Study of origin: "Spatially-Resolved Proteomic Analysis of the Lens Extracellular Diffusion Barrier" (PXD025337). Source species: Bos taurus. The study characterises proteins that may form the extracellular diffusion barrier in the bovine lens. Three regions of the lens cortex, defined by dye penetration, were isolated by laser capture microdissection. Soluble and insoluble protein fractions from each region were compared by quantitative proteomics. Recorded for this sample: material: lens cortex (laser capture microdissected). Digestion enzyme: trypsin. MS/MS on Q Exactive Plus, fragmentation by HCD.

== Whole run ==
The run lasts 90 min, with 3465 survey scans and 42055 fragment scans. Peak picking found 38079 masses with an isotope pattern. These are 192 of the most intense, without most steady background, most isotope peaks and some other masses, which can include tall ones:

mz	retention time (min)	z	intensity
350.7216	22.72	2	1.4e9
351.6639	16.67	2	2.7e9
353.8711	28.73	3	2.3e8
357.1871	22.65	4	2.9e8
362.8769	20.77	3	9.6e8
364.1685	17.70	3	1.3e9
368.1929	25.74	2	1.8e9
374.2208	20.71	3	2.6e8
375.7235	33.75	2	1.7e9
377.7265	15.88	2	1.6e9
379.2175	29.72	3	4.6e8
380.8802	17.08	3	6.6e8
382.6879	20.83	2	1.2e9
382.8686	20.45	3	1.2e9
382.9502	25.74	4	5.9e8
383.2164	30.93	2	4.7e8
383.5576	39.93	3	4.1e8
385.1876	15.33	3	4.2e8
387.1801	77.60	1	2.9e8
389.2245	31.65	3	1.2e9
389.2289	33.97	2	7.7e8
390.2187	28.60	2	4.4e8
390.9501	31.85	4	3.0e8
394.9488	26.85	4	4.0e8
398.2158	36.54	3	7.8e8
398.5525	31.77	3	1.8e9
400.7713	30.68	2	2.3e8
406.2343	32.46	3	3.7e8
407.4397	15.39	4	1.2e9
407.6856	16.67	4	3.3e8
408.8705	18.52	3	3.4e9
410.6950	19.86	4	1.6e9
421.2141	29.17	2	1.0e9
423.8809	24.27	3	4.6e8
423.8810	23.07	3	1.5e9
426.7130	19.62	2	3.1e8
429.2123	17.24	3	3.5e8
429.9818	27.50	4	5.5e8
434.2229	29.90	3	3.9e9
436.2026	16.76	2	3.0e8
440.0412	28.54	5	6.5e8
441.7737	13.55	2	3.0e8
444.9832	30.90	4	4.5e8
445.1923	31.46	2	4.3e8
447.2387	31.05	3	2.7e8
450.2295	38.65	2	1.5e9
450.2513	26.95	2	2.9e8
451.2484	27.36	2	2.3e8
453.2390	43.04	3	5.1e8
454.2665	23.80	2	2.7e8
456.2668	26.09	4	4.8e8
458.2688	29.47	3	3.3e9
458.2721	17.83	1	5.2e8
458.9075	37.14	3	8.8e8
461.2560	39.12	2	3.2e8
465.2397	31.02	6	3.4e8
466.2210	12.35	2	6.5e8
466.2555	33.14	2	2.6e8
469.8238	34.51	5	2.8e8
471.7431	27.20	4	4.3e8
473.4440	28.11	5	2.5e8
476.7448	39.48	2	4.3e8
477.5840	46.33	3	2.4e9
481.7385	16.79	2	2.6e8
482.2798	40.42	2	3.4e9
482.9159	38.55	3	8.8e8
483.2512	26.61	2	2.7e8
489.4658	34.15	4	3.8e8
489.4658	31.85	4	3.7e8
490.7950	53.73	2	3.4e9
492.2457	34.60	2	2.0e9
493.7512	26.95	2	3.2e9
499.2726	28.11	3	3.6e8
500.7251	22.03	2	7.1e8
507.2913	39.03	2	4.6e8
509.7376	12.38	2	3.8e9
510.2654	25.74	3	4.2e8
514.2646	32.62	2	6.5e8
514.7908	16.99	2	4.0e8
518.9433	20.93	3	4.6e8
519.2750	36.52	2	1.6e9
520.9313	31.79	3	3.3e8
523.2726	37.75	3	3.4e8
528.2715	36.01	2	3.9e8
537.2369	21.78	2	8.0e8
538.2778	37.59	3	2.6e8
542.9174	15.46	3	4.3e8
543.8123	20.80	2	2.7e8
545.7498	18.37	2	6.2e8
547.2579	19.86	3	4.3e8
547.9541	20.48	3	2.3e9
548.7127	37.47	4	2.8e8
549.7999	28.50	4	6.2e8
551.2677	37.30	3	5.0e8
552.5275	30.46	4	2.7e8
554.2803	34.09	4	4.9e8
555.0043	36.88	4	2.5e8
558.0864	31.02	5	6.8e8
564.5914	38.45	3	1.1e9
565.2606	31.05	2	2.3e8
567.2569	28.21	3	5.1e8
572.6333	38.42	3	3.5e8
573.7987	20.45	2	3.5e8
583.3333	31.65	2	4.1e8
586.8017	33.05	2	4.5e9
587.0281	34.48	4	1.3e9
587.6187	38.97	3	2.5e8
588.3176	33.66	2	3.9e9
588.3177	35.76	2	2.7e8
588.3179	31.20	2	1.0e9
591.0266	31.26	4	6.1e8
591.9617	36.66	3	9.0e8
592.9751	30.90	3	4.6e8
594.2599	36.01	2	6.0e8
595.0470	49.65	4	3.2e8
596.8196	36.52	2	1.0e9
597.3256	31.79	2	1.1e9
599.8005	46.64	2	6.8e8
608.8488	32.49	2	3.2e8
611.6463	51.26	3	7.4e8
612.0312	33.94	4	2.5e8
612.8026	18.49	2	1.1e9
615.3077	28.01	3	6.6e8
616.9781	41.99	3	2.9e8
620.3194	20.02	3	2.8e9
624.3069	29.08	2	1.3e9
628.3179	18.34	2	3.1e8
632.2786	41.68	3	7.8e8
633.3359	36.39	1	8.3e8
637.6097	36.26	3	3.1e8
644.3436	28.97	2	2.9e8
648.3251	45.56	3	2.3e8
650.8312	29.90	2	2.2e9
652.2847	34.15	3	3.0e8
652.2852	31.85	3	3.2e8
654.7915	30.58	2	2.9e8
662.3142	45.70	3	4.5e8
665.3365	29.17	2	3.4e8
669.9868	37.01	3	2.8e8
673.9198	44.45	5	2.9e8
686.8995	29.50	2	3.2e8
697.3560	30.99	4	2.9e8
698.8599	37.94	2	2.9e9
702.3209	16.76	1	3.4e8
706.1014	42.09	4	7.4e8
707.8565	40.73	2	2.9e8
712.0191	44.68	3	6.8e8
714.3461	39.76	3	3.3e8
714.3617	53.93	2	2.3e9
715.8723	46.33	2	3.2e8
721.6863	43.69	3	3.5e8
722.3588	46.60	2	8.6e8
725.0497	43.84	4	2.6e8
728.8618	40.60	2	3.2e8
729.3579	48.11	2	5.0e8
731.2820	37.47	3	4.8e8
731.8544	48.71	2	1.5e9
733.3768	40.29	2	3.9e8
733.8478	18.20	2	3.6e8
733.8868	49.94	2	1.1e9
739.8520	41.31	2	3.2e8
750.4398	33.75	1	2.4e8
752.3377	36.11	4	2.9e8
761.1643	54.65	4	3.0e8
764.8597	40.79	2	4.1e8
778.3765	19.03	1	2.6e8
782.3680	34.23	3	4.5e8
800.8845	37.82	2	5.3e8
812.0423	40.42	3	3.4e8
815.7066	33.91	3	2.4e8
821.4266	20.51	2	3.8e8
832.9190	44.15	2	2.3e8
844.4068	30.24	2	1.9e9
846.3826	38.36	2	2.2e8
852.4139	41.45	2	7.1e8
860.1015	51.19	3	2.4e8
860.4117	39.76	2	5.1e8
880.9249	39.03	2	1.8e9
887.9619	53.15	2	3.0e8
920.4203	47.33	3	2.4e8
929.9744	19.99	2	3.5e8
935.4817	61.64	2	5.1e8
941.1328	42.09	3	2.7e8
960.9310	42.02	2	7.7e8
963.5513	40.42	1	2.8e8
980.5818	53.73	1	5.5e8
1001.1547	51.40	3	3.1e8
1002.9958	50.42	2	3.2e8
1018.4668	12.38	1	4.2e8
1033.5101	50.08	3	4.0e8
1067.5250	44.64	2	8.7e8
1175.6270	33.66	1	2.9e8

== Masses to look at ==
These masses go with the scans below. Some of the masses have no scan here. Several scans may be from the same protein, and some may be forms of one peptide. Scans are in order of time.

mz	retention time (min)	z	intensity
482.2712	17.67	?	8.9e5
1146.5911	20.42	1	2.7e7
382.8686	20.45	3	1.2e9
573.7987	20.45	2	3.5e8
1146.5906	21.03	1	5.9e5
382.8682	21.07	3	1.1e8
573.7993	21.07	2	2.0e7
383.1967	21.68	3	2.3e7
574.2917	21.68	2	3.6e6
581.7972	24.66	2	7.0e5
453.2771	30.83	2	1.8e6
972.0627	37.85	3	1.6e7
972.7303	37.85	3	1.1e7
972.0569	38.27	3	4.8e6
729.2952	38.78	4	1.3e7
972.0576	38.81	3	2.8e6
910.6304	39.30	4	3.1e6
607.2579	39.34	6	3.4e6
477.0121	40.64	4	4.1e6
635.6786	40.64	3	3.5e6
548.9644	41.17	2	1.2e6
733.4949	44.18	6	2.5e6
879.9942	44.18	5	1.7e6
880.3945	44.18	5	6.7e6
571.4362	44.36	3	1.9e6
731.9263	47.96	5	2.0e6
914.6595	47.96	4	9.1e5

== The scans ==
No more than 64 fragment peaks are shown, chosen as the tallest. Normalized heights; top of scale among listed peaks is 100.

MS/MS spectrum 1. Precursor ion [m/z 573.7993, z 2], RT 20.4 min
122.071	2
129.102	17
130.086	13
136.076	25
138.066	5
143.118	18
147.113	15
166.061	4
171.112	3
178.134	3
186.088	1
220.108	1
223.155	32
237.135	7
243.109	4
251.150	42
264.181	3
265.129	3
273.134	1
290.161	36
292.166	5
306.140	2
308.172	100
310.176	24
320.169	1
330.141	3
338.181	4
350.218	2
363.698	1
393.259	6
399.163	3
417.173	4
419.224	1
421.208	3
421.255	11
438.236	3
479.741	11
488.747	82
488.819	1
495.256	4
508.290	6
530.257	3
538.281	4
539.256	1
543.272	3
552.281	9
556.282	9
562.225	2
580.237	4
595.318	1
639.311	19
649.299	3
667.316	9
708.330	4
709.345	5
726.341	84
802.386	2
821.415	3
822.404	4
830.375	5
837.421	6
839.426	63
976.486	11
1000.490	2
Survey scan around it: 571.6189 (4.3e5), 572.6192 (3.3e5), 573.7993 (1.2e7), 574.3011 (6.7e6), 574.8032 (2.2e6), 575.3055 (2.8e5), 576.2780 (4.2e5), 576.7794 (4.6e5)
Peak annotations: 147.113 = y1 +K, 310.176 = y2 +Y, 438.236 = y3 +Q, 495.256 = y4 +G, 552.281 = y5 +G, 639.311 = y6 +S, 726.341 = y7 +S, 839.426 = y8 +L, 976.486 = y9 +H, 488.747 = y9^2, 538.281 = y10^2 +V, 171.112 = b2 +AV, 308.172 = b3 +H, 421.255 = b4 +L, 508.290 = b5 +S, 595.318 = b6 +S, 837.421 = b9 +GGQ, 1000.490 = b10 +Y, 129.102 = y1-18, 130.086 = y1-17, 292.166 = y2-18, 421.208 = y3-17, 708.330 = y7-18, 821.415 = y8-18, 822.404 = y8-17, 479.741 = y9-18^2, 290.161 = b3-18, 143.118 = a2, 393.259 = a4, 186.088 = internal GQ, 223.155 = internal HL-28, 237.135 = internal VH, 243.109 = internal GGQ, 251.150 = internal HL, 320.169 = internal HLS-18, 330.141 = internal SGGQ, 338.181 = internal HLS, 350.218 = internal VHL, 136.076 = immonium Y
Peptide: AVHLSSGGQYK (99%)

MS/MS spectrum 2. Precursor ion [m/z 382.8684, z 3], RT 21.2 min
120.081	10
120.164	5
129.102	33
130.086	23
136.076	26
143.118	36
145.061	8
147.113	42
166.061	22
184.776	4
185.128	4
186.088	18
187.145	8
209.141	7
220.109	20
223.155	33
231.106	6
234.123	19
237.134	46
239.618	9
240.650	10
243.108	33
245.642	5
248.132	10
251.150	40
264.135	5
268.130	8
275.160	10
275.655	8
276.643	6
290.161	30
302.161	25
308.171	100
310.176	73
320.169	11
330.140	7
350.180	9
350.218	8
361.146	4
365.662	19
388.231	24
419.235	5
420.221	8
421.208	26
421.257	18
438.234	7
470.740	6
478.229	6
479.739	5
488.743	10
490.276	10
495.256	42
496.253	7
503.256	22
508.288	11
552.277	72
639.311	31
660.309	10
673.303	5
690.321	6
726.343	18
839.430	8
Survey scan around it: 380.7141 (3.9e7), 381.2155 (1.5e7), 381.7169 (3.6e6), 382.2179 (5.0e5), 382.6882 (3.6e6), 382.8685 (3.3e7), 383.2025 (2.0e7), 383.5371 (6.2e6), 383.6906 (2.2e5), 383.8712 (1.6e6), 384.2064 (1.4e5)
The same neutral mass as scan 1, in a different charge state. Shared peaks include scan 1's y2, y3, y4, y5, y6, y7, y8 and y9^2.
Peak annotations: 147.113 = y1 +K, 310.176 = y2 +Y, 438.234 = y3 +Q, 495.256 = y4 +G, 248.132 = y4^2, 552.277 = y5 +G, 276.643 = y5^2, 639.311 = y6 +S, 726.343 = y7 +S, 839.430 = y8 +L, 420.221 = y8^2, 488.743 = y9^2 +H, 308.171 = b3 +AVH, 421.257 = b4 +L, 508.288 = b5 +S, 129.102 = y1-18, 130.086 = y1-17, 421.208 = y3-17, 478.229 = y4-17, 239.618 = y4-17^2, 268.130 = y5-17^2, 479.739 = y9-18^2, 290.161 = b3-18, 490.276 = b5-18, 245.642 = b5-18^2, 143.118 = a2, 145.061 = internal SG, 186.088 = internal GQ, 209.141 = internal VH-28, 223.155 = internal HL-28, 237.134 = internal VH, 243.108 = internal GGQ, 251.150 = internal HL, 330.140 = internal SGGQ, 350.218 = internal VHL, 136.076 = immonium Y
Peptide: AVHLSSGGQYK (99%)

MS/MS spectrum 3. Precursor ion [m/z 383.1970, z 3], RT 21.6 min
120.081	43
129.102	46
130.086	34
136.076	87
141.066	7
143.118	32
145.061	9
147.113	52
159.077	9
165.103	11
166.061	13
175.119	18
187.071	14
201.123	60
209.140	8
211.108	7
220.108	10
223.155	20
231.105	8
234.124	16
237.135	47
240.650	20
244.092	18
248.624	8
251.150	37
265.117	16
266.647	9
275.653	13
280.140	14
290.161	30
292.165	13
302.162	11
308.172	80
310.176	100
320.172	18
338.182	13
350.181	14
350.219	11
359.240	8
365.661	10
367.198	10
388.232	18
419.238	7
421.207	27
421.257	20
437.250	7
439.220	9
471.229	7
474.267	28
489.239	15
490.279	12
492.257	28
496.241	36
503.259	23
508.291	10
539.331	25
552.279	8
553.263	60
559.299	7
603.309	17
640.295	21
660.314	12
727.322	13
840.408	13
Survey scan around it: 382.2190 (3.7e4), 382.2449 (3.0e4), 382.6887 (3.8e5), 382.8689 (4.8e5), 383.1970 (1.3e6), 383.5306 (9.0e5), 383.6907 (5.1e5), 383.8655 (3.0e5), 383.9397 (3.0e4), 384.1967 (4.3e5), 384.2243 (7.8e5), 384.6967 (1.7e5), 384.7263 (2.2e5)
Against scan 1, this peptide measures about 0.99 Da heavier. Shared peaks include that scan's b3, b4, b5, y1 and y2. Moved by the same mass: scan 1's y3 to 439.220, y4 to 496.241, y5 to 553.263, y6 to 640.295, y7 to 727.322.
Peak annotations: 147.113 = y1 +K, 310.176 = y2 +Y, 439.220 = y3 +Q[Deamidated], 496.241 = y4 +G, 248.624 = y4^2, 553.263 = y5 +G, 640.295 = y6 +S, 727.322 = y7 +S, 840.408 = y8 +L, 489.239 = y9^2 +H, 308.172 = b3 +AVH, 421.257 = b4 +L, 508.291 = b5 +S, 129.102 = y1-18, 130.086 = y1-17, 292.165 = y2-18, 421.207 = y3-18, 290.161 = b3-18, 490.279 = b5-18, 143.118 = a2, 145.061 = internal SG, 159.077 = internal GQ[Deamidated]-28, 187.071 = internal GQ[Deamidated], 201.123 = internal LS, 209.140 = internal VH-28, 223.155 = internal HL-28, 237.135 = internal VH, 244.092 = internal GGQ[Deamidated], 251.150 = internal HL, 320.172 = internal HLS-18, 338.182 = internal HLS, 350.219 = internal VHL, 437.250 = internal VHLS, 136.076 = immonium Y
Peptide: AVHLSSGGQ[Deamidated]YK (99%)

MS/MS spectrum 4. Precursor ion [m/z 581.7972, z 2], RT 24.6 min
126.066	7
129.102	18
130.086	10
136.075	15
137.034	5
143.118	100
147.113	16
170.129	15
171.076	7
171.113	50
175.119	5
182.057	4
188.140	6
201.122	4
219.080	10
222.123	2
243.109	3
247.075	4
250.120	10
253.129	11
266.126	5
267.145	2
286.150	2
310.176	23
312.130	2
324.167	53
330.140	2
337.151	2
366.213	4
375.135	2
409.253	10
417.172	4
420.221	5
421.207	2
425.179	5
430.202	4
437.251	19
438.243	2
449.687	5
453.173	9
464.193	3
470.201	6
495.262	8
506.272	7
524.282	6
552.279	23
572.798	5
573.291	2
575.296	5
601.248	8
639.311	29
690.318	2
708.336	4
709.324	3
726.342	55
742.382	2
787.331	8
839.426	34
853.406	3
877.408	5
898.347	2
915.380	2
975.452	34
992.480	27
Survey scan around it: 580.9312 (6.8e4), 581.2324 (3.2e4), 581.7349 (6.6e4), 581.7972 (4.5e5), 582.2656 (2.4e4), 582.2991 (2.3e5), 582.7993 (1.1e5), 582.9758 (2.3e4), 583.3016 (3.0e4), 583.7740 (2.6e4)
Relative to scan 1, this peptide measures about 16.00 Da heavier. Recurring here: that scan's b2, y1, y2, y4, y5, y6, y7 and y8. Shifted by that mass: that scan's b3 to 324.167, b4 to 437.251, b5 to 524.282, y9 to 992.480.
Peak annotations: 147.113 = y1 +K, 310.176 = y2 +Y, 495.262 = y4 +GQ, 552.279 = y5 +G, 639.311 = y6 +S, 726.342 = y7 +S, 839.426 = y8 +L, 420.221 = y8^2, 992.480 = y9 +H[Oxidation], 171.113 = b2 +AV, 324.167 = b3 +H[Oxidation], 437.251 = b4 +L, 524.282 = b5 +S, 129.102 = y1-18, 130.086 = y1-17, 421.207 = y3-17, 708.336 = y7-18, 975.452 = y9-17, 506.272 = b5-18, 143.118 = a2, 409.253 = a4, 201.122 = internal LS, 243.109 = internal GGQ, 253.129 = internal VH[Oxidation], 267.145 = internal H[Oxidation]L, 330.140 = internal SGGQ, 366.213 = internal VH[Oxidation]L, 136.075 = immonium Y
Peptide: AVH[Oxidation]LSSGGQYK (90%)

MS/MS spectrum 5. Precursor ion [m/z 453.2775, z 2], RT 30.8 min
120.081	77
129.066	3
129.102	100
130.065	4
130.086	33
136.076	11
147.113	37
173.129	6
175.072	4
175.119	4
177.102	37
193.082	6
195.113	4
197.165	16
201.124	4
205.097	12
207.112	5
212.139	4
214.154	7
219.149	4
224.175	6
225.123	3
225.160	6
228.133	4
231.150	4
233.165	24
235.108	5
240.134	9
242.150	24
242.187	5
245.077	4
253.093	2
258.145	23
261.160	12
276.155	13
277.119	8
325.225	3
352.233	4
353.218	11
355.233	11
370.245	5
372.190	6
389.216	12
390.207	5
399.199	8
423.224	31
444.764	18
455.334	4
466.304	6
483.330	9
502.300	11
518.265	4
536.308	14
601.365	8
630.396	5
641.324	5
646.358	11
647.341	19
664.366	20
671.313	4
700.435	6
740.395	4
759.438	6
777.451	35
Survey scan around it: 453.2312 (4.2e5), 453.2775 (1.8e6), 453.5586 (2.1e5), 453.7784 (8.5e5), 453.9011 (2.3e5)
Peak annotations: 147.113 = y1 +K, 276.155 = y2 +E, 423.224 = y3 +F, 536.308 = y4 +I, 664.366 = y5 +Q, 777.451 = y6 +L, 242.187 = b2 +KL, 370.245 = b3 +Q, 483.330 = b4 +I, 630.396 = b5 +F, 759.438 = b6 +E, 129.102 = y1-18, 130.086 = y1-17, 258.145 = y2-18, 646.358 = y5-18, 647.341 = y5-17, 224.175 = b2-18, 225.160 = b2-17, 352.233 = b3-18, 353.218 = b3-17, 466.304 = b4-17, 233.165 = b4-18^2, 455.334 = a4, 444.764 = precursor-17^2, 214.154 = internal LQ-28, 242.150 = internal LQ, 261.160 = internal IF, 277.119 = internal FE, 355.233 = internal LQI, 389.216 = internal QIF, 502.300 = internal LQIF, 518.265 = internal QIFE, 120.081 = immonium F
Peptide: KLQIFEK (99%)

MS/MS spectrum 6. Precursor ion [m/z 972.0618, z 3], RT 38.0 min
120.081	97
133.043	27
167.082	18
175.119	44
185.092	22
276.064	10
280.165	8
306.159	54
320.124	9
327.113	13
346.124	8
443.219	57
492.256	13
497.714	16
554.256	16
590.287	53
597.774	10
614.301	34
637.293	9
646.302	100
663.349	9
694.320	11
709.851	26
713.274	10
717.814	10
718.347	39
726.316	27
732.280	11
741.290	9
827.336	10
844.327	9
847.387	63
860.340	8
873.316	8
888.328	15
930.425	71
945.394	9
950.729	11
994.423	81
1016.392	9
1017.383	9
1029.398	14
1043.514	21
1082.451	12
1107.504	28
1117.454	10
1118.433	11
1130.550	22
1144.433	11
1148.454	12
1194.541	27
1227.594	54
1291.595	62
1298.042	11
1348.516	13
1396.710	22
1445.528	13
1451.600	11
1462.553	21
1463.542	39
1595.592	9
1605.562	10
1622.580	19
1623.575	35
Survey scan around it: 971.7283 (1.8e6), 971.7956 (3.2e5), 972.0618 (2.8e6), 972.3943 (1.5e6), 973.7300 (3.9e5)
Peak annotations: 175.119 = y1 +R, 306.159 = y2 +M, 443.219 = y3 +H, 590.287 = y4 +F, 718.347 = y5 +Q, 847.387 = y6 +E, 994.423 = y7 +M[Oxidation], 497.714 = y7^2, 1107.504 = y8 +I, 554.256 = y8^2, 1194.541 = y9 +S, 597.774 = y9^2, 1291.595 = y10 +P, 646.302 = y10^2, 726.316 = y11^2 +C[Carbamidomethyl], 1082.451 = y17^2, 320.124 = b3 +GDF, 888.328 = b8, 1017.383 = b9 +E, 1118.433 = b10 +T, 1348.516 = b12 +TE, 1463.542 = b13 +D, 732.280 = b13^2, 1623.575 = b14 +C[Carbamidomethyl], 930.425 = y7-64, 1043.514 = y8-64, 1130.550 = y9-64, 1227.594 = y10-64, 614.301 = y10-64^2, 637.293 = y10-18^2, 694.320 = y11-64^2, 1445.528 = b13-18, 1605.562 = b14-18, 860.340 = a8, 950.729 = precursor-64^3, 167.082 = internal PS-18, 185.092 = internal PS, 276.064 = internal DC[Carbamidomethyl], 346.124 = internal TED, 120.081 = immonium F, 133.043 = immonium C(cam)
Peptide: GDFN[Deamidated]GQMHETTEDC[Carbamidomethyl]PSIM[Oxidation]EQFHMR (70%); GDFNGQMHETTEDC[Carbamidomethyl]PSIM[Oxidation]EQFHMR isolated at M+1 (15%)

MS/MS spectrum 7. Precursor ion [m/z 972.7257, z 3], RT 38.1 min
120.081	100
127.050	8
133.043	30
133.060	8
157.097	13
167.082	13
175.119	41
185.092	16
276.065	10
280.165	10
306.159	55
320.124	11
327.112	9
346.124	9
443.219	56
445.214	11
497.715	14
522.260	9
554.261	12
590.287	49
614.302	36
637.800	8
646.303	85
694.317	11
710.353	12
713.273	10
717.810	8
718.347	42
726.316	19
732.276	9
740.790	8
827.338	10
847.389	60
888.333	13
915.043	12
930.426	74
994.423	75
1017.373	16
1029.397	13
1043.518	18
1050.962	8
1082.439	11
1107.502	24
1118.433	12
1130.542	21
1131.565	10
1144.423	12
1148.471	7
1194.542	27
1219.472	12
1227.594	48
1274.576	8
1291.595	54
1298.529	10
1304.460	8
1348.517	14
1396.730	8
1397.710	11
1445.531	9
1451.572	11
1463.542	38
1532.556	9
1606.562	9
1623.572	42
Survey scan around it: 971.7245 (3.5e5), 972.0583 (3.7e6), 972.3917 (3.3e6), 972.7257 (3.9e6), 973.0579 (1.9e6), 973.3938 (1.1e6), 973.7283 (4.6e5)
Peak annotations: 175.119 = y1 +R, 306.159 = y2 +M, 443.219 = y3 +H, 590.287 = y4 +F, 718.347 = y5 +Q, 847.389 = y6 +E, 994.423 = y7 +M[Oxidation], 497.715 = y7^2, 1107.502 = y8 +I, 554.261 = y8^2, 1194.542 = y9 +S, 1291.595 = y10 +P, 646.303 = y10^2, 726.316 = y11^2 +C[Carbamidomethyl], 320.124 = b3 +GDF, 888.333 = b8, 1017.373 = b9 +E, 1118.433 = b10 +T, 1219.472 = b11 +T, 1348.517 = b12 +E, 1463.542 = b13 +D, 732.276 = b13^2, 1623.572 = b14 +C[Carbamidomethyl], 930.426 = y7-64, 1043.518 = y8-64, 522.260 = y8-64^2, 1130.542 = y9-64, 1227.594 = y10-64, 1274.576 = y10-17, 614.302 = y10-64^2, 694.317 = y11-64^2, 717.810 = y11-17^2, 1445.531 = b13-18, 157.097 = internal PS-28, 167.082 = internal PS-18, 185.092 = internal PS, 276.065 = internal DC[Carbamidomethyl], 346.124 = internal TED, 445.214 = internal PSIM[Oxidation], 120.081 = immonium F, 133.043 = immonium C(cam)
Peptide: GDFN[Deamidated]GQMHETTEDC[Carbamidomethyl]PSIM[Oxidation]EQFHMR isolated at M+2 (85%)

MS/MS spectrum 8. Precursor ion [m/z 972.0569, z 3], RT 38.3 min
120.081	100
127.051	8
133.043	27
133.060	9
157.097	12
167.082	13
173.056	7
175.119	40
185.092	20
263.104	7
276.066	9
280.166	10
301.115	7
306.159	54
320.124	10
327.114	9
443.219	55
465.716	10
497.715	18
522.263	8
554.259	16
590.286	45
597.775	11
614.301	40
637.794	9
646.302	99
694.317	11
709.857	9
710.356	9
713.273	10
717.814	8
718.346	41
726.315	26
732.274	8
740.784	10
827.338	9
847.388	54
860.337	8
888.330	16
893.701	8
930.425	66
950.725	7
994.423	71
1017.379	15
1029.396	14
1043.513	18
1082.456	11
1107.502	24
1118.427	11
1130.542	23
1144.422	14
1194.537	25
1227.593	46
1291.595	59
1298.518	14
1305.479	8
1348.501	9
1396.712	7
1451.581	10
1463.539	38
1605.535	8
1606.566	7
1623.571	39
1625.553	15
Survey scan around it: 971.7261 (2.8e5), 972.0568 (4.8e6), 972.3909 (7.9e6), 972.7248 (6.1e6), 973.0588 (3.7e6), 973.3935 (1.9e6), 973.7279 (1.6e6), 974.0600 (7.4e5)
Peak annotations: 175.119 = y1 +R, 306.159 = y2 +M, 443.219 = y3 +H, 590.286 = y4 +F, 718.346 = y5 +Q, 847.388 = y6 +E, 994.423 = y7 +M[Oxidation], 497.715 = y7^2, 1107.502 = y8 +I, 554.259 = y8^2, 1194.537 = y9 +S, 597.775 = y9^2, 1291.595 = y10 +P, 646.302 = y10^2, 726.315 = y11^2 +C[Carbamidomethyl], 1082.456 = y17^2, 173.056 = b2 +GD, 320.124 = b3 +F, 888.330 = b8, 1017.379 = b9 +E, 1118.427 = b10 +T, 1348.501 = b12 +TE, 1463.539 = b13 +D, 732.274 = b13^2, 1623.571 = b14 +C[Carbamidomethyl], 930.425 = y7-64, 465.716 = y7-64^2, 1043.513 = y8-64, 522.263 = y8-64^2, 1130.542 = y9-64, 1227.593 = y10-64, 614.301 = y10-64^2, 694.317 = y11-64^2, 860.337 = a8, 950.725 = precursor-64^3, 157.097 = internal PS-28, 167.082 = internal PS-18, 185.092 = internal PS, 263.104 = internal DF, 276.066 = internal DC[Carbamidomethyl], 301.115 = internal N[Deamidated]GQ, 120.081 = immonium F, 133.043 = immonium C(cam)
Peptide: GDFN[Deamidated]GQMHETTEDC[Carbamidomethyl]PSIM[Oxidation]EQFHMR (90%); GDFNGQ[Deamidated]MHETTEDC[Carbamidomethyl]PSIM[Oxidation]EQFHMR (5%)

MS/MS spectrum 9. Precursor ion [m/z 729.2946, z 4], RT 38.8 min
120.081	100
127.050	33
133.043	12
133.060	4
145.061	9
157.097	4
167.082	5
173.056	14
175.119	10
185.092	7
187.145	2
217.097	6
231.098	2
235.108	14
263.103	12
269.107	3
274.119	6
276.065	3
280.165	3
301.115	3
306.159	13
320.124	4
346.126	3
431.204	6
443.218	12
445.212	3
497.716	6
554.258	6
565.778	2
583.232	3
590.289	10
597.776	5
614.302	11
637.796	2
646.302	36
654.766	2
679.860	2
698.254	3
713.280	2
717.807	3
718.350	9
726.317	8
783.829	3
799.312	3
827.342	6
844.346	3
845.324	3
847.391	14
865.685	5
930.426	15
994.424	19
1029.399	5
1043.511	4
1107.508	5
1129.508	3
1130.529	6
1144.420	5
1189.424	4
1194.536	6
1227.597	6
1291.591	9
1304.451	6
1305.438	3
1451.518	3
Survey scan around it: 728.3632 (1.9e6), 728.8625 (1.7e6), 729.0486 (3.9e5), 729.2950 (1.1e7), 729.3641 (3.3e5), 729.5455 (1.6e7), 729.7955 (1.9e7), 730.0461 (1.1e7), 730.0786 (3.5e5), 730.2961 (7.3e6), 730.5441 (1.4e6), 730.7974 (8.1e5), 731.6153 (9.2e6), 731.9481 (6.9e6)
Same neutral mass as scan 8, at another charge. Recurring here: scan 8's y7^2, y8, y8^2, y9, y9^2, y10, y10^2 and y11^2.
Peak annotations: 175.119 = y1 +R, 306.159 = y2 +M, 443.218 = y3 +H, 590.289 = y4 +F, 718.350 = y5 +Q, 847.391 = y6 +E, 994.424 = y7 +M[Oxidation], 497.716 = y7^2, 1107.508 = y8 +I, 554.258 = y8^2, 1194.536 = y9 +S, 597.776 = y9^2, 1291.591 = y10 +P, 646.302 = y10^2, 431.204 = y10^3, 726.317 = y11^2 +C[Carbamidomethyl], 783.829 = y12^2 +D, 827.342 = y20^3, 865.685 = y21^3 +N[Deamidated], 173.056 = b2 +GD, 320.124 = b3 +F, 930.426 = y7-64, 1043.511 = y8-64, 565.778 = y9-64^2, 1227.597 = y10-64, 614.302 = y10-64^2, 717.807 = y11-17^2, 145.061 = a2, 157.097 = internal PS-28, 167.082 = internal PS-18, 185.092 = internal PS, 231.098 = internal ET, 235.108 = internal DF-28, 263.103 = internal DF, 269.107 = internal MH, 276.065 = internal DC[Carbamidomethyl], 301.115 = internal N[Deamidated]GQ, 346.126 = internal TED, 445.212 = internal PSIM[Oxidation], 120.081 = immonium F, 133.043 = immonium C(cam)
Peptide: GDFN[Deamidated]GQMHETTEDC[Carbamidomethyl]PSIM[Oxidation]EQFHMR (85%)

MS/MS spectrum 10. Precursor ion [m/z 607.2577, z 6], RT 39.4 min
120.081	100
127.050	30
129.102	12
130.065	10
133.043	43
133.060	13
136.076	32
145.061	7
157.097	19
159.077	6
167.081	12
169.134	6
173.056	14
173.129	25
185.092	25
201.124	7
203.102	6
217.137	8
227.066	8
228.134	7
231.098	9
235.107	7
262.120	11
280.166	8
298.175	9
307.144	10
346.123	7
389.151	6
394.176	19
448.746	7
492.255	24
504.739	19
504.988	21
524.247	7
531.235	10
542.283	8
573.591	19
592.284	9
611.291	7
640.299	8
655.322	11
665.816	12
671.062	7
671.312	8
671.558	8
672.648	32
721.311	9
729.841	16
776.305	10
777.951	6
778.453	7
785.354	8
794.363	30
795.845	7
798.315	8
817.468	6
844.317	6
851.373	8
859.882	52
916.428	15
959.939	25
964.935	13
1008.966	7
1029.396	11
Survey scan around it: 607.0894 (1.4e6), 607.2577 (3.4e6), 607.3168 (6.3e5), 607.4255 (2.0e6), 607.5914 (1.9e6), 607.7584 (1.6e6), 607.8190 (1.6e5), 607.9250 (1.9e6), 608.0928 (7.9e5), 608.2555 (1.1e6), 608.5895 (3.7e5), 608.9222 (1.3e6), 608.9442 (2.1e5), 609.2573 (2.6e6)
Peak annotations: 307.144 = y2 +C[Carbamidomethyl]K, 394.176 = y3 +S, 531.235 = y4 +H, 592.284 = y9^2, 665.816 = y10^2 +F, 729.841 = y11^2 +Q, 794.363 = y12^2 +E, 859.882 = y13^2 +M, 573.591 = y13^3, 916.428 = y14^2 +I, 611.291 = y14^3, 959.939 = y15^2 +S, 640.299 = y15^3, 672.648 = y16^3 +P, 173.056 = b2 +GD, 129.102 = y1-18, 785.354 = y12-18^2, 851.373 = y13-17^2, 145.061 = a2, 157.097 = internal PS-28, 167.081 = internal PS-18, 173.129 = internal SI-28, 185.092 = internal PS, 201.124 = internal SI, 203.102 = internal TT, 231.098 = internal ET, 262.120 = internal FN, 280.166 = internal PSI-18, 298.175 = internal PSI, 346.123 = internal TED, 389.151 = internal MEQ, 120.081 = immonium F, 133.043 = immonium C(cam)
Peptide: GDFNGQMHETTEDC[Carbamidomethyl]PSIMEQFHMREVHSC[Carbamidomethyl]K isolated at M+1 (80%); GDFN[Deamidated]GQMHETTEDC[Carbamidomethyl]PSIMEQFHMREVHSC[Carbamidomethyl]K (10%)

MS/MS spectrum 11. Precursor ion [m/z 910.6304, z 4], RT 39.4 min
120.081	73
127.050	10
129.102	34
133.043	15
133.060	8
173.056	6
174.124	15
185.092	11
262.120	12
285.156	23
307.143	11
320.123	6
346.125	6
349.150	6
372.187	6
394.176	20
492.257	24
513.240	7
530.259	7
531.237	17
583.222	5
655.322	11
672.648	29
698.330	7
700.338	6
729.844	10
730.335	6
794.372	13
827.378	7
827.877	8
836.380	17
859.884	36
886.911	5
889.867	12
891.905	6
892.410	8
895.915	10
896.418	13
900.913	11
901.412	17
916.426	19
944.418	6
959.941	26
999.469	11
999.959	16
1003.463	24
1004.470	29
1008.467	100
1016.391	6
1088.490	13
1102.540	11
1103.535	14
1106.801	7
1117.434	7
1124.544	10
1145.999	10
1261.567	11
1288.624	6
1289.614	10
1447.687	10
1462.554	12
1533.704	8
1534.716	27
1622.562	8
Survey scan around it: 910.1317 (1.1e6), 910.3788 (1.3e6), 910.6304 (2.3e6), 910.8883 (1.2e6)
Peak annotations: 307.143 = y2 +C[Carbamidomethyl]K, 394.176 = y3 +S, 531.237 = y4 +H, 729.844 = y11^2, 859.884 = y13^2 +ME, 916.426 = y14^2 +I, 959.941 = y15^2 +S, 1008.467 = y16^2 +P, 672.648 = y16^3, 1088.490 = y17^2 +C[Carbamidomethyl], 1145.999 = y18^2 +D, 1106.801 = y27^3, 173.056 = b2 +GD, 320.123 = b3 +F, 1016.391 = b9, 1117.434 = b10 +T, 1462.554 = b13 +TED, 129.102 = y1-18, 999.469 = y16-18^2, 999.959 = y16-17^2, 185.092 = internal PS, 262.120 = internal FN, 346.125 = internal TED, 120.081 = immonium F, 133.043 = immonium C(cam)
Peptide: GDFNGQMHETTEDC[Carbamidomethyl]PSIMEQFHMREVHSC[Carbamidomethyl]K isolated at M+2 (95%)

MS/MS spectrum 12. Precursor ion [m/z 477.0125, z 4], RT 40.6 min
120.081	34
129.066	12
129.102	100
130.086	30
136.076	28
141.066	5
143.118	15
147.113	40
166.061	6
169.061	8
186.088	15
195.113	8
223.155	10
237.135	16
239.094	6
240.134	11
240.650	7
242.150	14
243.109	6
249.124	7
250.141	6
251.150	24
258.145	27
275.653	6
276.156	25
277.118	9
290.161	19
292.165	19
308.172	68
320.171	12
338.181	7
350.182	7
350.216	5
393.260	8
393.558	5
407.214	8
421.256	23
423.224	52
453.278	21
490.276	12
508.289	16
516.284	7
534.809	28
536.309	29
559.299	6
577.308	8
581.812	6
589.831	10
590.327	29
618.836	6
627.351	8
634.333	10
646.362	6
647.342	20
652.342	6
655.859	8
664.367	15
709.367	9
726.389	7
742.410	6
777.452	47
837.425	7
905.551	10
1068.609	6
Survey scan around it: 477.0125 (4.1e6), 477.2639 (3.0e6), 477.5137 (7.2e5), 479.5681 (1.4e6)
Relative to scan 1, this peptide measures about 758.44 Da heavier. The peaks in common include that scan's b3, b4, b5, b9 and y1. Moved by the same mass: scan 1's y2 to 1068.609 (y8 here).
Peak annotations: 147.113 = y1 +K, 276.156 = y2 +E, 423.224 = y3 +F, 536.309 = y4 +I, 664.367 = y5 +Q, 777.452 = y6 +L, 905.551 = y7 +K, 453.278 = y7^2, 1068.609 = y8 +Y, 534.809 = y8^2, 627.351 = y10^2 +GQ, 655.859 = y11^2 +G, 308.172 = b3 +AVH, 421.256 = b4 +L, 508.289 = b5 +S, 652.342 = b7 +SG, 709.367 = b8 +G, 837.425 = b9 +Q, 129.102 = y1-18, 130.086 = y1-17, 258.145 = y2-18, 646.362 = y5-18, 647.342 = y5-17, 589.831 = y9-18^2, 590.327 = y9-17^2, 618.836 = y10-17^2, 290.161 = b3-18, 490.276 = b5-18, 577.308 = b6-18, 634.333 = b7-18, 143.118 = a2, 393.260 = a4, 186.088 = internal GQ, 223.155 = internal HL-28, 237.135 = internal VH, 242.150 = internal LQ, 243.109 = internal GGQ, 249.124 = internal FE-28, 251.150 = internal HL, 277.118 = internal FE, 292.165 = internal YK, 320.171 = internal HLS-18, 338.181 = internal HLS, 350.216 = internal VHL, 120.081 = immonium F, 136.076 = immonium Y
Peptide: AVHLSSGGQYKLQIFEK (99%)

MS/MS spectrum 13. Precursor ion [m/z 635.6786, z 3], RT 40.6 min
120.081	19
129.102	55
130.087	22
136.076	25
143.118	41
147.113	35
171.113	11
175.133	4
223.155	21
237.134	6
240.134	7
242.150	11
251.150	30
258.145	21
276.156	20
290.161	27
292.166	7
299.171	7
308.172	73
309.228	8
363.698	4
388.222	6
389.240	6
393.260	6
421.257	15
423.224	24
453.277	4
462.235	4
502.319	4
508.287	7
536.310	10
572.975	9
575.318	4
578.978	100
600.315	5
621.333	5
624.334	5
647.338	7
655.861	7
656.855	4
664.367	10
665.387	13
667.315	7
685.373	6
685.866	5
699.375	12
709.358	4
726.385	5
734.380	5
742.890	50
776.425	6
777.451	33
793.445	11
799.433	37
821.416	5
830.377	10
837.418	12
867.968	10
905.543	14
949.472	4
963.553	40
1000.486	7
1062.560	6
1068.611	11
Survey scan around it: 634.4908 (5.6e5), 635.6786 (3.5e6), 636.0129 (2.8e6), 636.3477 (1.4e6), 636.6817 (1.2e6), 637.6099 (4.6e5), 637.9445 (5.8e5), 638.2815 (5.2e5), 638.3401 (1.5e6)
Same neutral mass as scan 12, at another charge and at about the same time. The peaks in common include scan 12's y3, y4, y5, y6, y7, y7^2, y8 and y11^2.
Peak annotations: 147.113 = y1 +K, 276.156 = y2 +E, 423.224 = y3 +F, 536.310 = y4 +I, 664.367 = y5 +Q, 777.451 = y6 +L, 905.543 = y7 +K, 453.277 = y7^2, 1068.611 = y8 +Y, 655.861 = y11^2 +GGQ, 699.375 = y12^2 +S, 742.890 = y13^2 +S, 799.433 = y14^2 +L, 867.968 = y15^2 +H, 578.978 = y15^3, 171.113 = b2 +AV, 308.172 = b3 +H, 421.257 = b4 +L, 508.287 = b5 +S, 709.358 = b8 +SGG, 837.418 = b9 +Q, 1000.486 = b10 +Y, 621.333 = b12^2 +KL, 129.102 = y1-18, 130.087 = y1-17, 258.145 = y2-18, 647.338 = y5-17, 734.380 = y13-17^2, 290.161 = b3-18, 143.118 = a2, 393.260 = a4, 223.155 = internal HL-28, 237.134 = internal VH, 242.150 = internal LQ, 251.150 = internal HL, 292.166 = internal YK, 120.081 = immonium F, 136.076 = immonium Y
Peptide: AVHLSSGGQYKLQIFEK (99%)

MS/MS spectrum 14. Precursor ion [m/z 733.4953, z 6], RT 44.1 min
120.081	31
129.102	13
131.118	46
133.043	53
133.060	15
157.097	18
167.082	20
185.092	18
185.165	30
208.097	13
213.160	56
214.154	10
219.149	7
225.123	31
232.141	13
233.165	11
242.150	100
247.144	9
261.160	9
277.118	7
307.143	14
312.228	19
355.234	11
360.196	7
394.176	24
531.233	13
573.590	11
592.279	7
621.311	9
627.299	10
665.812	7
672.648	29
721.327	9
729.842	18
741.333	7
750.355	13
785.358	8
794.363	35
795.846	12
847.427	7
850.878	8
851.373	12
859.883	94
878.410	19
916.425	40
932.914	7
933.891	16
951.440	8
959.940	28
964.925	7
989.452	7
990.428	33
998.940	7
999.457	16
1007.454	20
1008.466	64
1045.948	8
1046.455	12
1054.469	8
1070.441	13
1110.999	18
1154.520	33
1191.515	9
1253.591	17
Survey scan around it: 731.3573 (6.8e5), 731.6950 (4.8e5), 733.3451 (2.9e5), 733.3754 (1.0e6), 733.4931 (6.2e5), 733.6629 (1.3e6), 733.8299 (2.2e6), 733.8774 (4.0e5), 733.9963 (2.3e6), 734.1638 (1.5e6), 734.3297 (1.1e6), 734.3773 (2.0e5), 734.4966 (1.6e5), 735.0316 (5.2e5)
Peak annotations: 307.143 = y2 +C[Carbamidomethyl]K, 394.176 = y3 +S, 531.233 = y4 +H, 592.279 = y9^2, 665.812 = y10^2 +F, 729.842 = y11^2 +Q, 794.363 = y12^2 +E, 859.883 = y13^2 +M, 573.590 = y13^3, 916.425 = y14^2 +I, 959.940 = y15^2 +S, 1008.466 = y16^2 +P, 672.648 = y16^3, 242.150 = b2 +LQ, 355.234 = b3 +I, 1110.999 = b19^2, 129.102 = y1-18, 741.333 = y6-18, 721.327 = y11-17^2, 785.358 = y12-18^2, 850.878 = y13-18^2, 851.373 = y13-17^2, 999.457 = y16-18^2, 225.123 = b2-17, 214.154 = a2, 157.097 = internal PS-28, 167.082 = internal PS-18, 185.092 = internal PS, 233.165 = internal IF-28, 261.160 = internal IF, 277.118 = internal FE, 120.081 = immonium F, 133.043 = immonium C(cam)
Peptide: LQIFEKGDFNGQMHETTEDC[Carbamidomethyl]PSIMEQFHMREVHSC[Carbamidomethyl]K (90%)
Probable second peptide in the scan: LVVFEQENFQGR/2 at m/z 733.38, with 213.160 = b2, 232.141 = y2, 312.228 = b3, 621.311 = y5, 750.355 = y6, 878.410 = y7, 1007.454 = y8, 1154.520 = y9, 1253.591 = y10

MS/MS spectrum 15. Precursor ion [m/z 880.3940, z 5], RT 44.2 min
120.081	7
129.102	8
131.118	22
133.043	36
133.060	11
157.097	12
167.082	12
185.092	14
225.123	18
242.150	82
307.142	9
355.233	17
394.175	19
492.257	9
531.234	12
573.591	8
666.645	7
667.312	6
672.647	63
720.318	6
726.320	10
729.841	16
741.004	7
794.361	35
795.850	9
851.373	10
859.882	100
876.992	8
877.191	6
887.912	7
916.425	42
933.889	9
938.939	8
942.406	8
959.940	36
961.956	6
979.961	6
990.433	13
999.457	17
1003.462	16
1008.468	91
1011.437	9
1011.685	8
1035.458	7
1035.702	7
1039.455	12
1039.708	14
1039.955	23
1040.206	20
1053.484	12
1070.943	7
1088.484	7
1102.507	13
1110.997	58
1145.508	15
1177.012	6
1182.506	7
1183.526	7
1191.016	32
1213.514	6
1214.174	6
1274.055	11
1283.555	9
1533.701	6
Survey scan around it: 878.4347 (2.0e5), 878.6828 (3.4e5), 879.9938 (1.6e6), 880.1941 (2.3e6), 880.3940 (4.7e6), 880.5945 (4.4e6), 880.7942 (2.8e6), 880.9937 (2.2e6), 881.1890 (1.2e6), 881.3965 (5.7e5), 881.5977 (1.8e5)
Peak annotations: 307.142 = y2 +C[Carbamidomethyl]K, 394.175 = y3 +S, 531.234 = y4 +H, 729.841 = y11^2, 794.361 = y12^2 +E, 859.882 = y13^2 +M, 573.591 = y13^3, 916.425 = y14^2 +I, 959.940 = y15^2 +S, 1008.468 = y16^2 +P, 672.647 = y16^3, 1088.484 = y17^2 +C[Carbamidomethyl], 242.150 = b2 +LQ, 355.233 = b3 +I, 887.912 = b15^2, 1053.484 = b18^2 +TTE, 1110.997 = b19^2 +D, 741.004 = b19^3, 1191.016 = b20^2 +C[Carbamidomethyl], 129.102 = y1-18, 851.373 = y13-17^2, 999.457 = y16-18^2, 225.123 = b2-17, 979.961 = b17-18^2, 1182.506 = b20-17^2, 1274.055 = b22-18^2, 157.097 = internal PS-28, 167.082 = internal PS-18, 185.092 = internal PS, 120.081 = immonium F, 133.043 = immonium C(cam)
Peptide: LQIFEKGDFNGQMHETTEDC[Carbamidomethyl]PSIMEQFHMREVHSC[Carbamidomethyl]K isolated at M+2 (90%)

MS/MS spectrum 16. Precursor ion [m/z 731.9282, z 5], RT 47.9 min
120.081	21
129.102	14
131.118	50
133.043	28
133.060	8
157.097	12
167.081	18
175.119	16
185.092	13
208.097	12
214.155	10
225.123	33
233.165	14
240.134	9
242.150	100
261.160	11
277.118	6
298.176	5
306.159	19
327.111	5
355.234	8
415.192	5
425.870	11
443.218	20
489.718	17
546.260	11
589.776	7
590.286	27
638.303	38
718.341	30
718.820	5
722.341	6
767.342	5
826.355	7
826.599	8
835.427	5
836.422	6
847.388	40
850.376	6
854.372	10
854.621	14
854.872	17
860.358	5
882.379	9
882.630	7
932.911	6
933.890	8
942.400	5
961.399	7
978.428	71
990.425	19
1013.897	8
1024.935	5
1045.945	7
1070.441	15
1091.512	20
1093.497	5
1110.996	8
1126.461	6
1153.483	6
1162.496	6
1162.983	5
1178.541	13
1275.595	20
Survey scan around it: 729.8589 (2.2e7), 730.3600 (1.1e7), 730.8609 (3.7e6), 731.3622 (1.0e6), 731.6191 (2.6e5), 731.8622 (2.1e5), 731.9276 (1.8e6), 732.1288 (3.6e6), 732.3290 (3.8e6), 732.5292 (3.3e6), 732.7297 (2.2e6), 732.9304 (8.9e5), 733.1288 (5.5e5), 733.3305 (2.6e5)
Against scan 14, this peptide measures about 740.32 Da lighter. The peaks in common include that scan's b2, b3 and b19^2. Moved by the same mass, divided by the ion's charge: scan 14's y13^2 to 489.718 (y7^2 here), y14^2 to 546.260 (y8^2 here), y15^2 to 589.776 (y9^2 here), y16^2 to 638.303 (y10^2 here), y16^3 to 425.870 (y10^3 here).
Peak annotations: 175.119 = y1 +R, 306.159 = y2 +M, 443.218 = y3 +H, 590.286 = y4 +F, 718.341 = y5 +Q, 847.388 = y6 +E, 978.428 = y7 +M, 489.718 = y7^2, 1091.512 = y8 +I, 546.260 = y8^2, 1178.541 = y9 +S, 589.776 = y9^2, 1275.595 = y10 +P, 638.303 = y10^2, 425.870 = y10^3, 242.150 = b2 +LQ, 355.234 = b3 +I, 1110.996 = b19^2, 415.192 = y6-18^2, 961.399 = y7-17, 225.123 = b2-17, 214.155 = a2, 157.097 = internal PS-28, 167.081 = internal PS-18, 185.092 = internal PS, 233.165 = internal IF-28, 261.160 = internal IF, 277.118 = internal FE, 298.176 = internal PSI, 120.081 = immonium F, 133.043 = immonium C(cam)
Peptide: LQIFEKGDFNGQMHETTEDC[Carbamidomethyl]PSIMEQFHMR (90%)

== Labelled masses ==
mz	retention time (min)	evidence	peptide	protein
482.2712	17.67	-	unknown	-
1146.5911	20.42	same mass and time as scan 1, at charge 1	AVHLSSGGQYK	CRYGS
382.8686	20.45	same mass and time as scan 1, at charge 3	AVHLSSGGQYK	CRYGS
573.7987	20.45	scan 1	AVHLSSGGQYK	CRYGS
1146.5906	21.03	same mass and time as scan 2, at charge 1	AVHLSSGGQYK	CRYGS
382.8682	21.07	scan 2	AVHLSSGGQYK	CRYGS
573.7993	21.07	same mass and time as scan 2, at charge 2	AVHLSSGGQYK	CRYGS
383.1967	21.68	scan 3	AVHLSSGGQ[Deamidated]YK	CRYGS
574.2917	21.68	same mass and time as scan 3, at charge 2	AVHLSSGGQ[Deamidated]YK	CRYGS
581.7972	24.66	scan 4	AVH[Oxidation]LSSGGQYK	CRYGS
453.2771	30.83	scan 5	KLQIFEK	CRYGS
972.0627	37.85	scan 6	GDFN[Deamidated]GQMHETTEDC[Carbamidomethyl]PSIM[Oxidation]EQFHMR (uncertain)	CRYGS
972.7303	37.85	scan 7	GDFN[Deamidated]GQMHETTEDC[Carbamidomethyl]PSIM[Oxidation]EQFHMR isolated at M+2	CRYGS
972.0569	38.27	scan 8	GDFN[Deamidated]GQMHETTEDC[Carbamidomethyl]PSIM[Oxidation]EQFHMR (site uncertain)	CRYGS
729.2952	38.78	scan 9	GDFN[Deamidated]GQMHETTEDC[Carbamidomethyl]PSIM[Oxidation]EQFHMR	CRYGS
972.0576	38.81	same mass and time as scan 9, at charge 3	GDFN[Deamidated]GQMHETTEDC[Carbamidomethyl]PSIM[Oxidation]EQFHMR	CRYGS
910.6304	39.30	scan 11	GDFNGQMHETTEDC[Carbamidomethyl]PSIMEQFHMREVHSC[Carbamidomethyl]K isolated at M+2	CRYGS
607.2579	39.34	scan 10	GDFNGQMHETTEDC[Carbamidomethyl]PSIMEQFHMREVHSC[Carbamidomethyl]K isolated at M+1 (uncertain)	CRYGS
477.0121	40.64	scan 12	AVHLSSGGQYKLQIFEK	CRYGS
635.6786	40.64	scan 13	AVHLSSGGQYKLQIFEK	CRYGS
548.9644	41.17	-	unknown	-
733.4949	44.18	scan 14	LQIFEKGDFNGQMHETTEDC[Carbamidomethyl]PSIMEQFHMREVHSC[Carbamidomethyl]K	CRYGS
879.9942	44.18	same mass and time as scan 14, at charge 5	LQIFEKGDFNGQMHETTEDC[Carbamidomethyl]PSIMEQFHMREVHSC[Carbamidomethyl]K	CRYGS
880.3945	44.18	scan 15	LQIFEKGDFNGQMHETTEDC[Carbamidomethyl]PSIMEQFHMREVHSC[Carbamidomethyl]K isolated at M+2	CRYGS
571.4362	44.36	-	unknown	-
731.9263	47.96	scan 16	LQIFEKGDFNGQMHETTEDC[Carbamidomethyl]PSIMEQFHMR	CRYGS
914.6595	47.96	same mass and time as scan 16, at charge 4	LQIFEKGDFNGQMHETTEDC[Carbamidomethyl]PSIMEQFHMR	CRYGS

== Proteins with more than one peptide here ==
- Scans 1, 2, 3, 4, 5, 6, 7, 8, 9, 10, 11, 12, 13, 14, 15 and 16: 7 peptides of Gamma-crystallin S (CRYGS, P06504). These scans cover residues 85-131 of its 178 residues.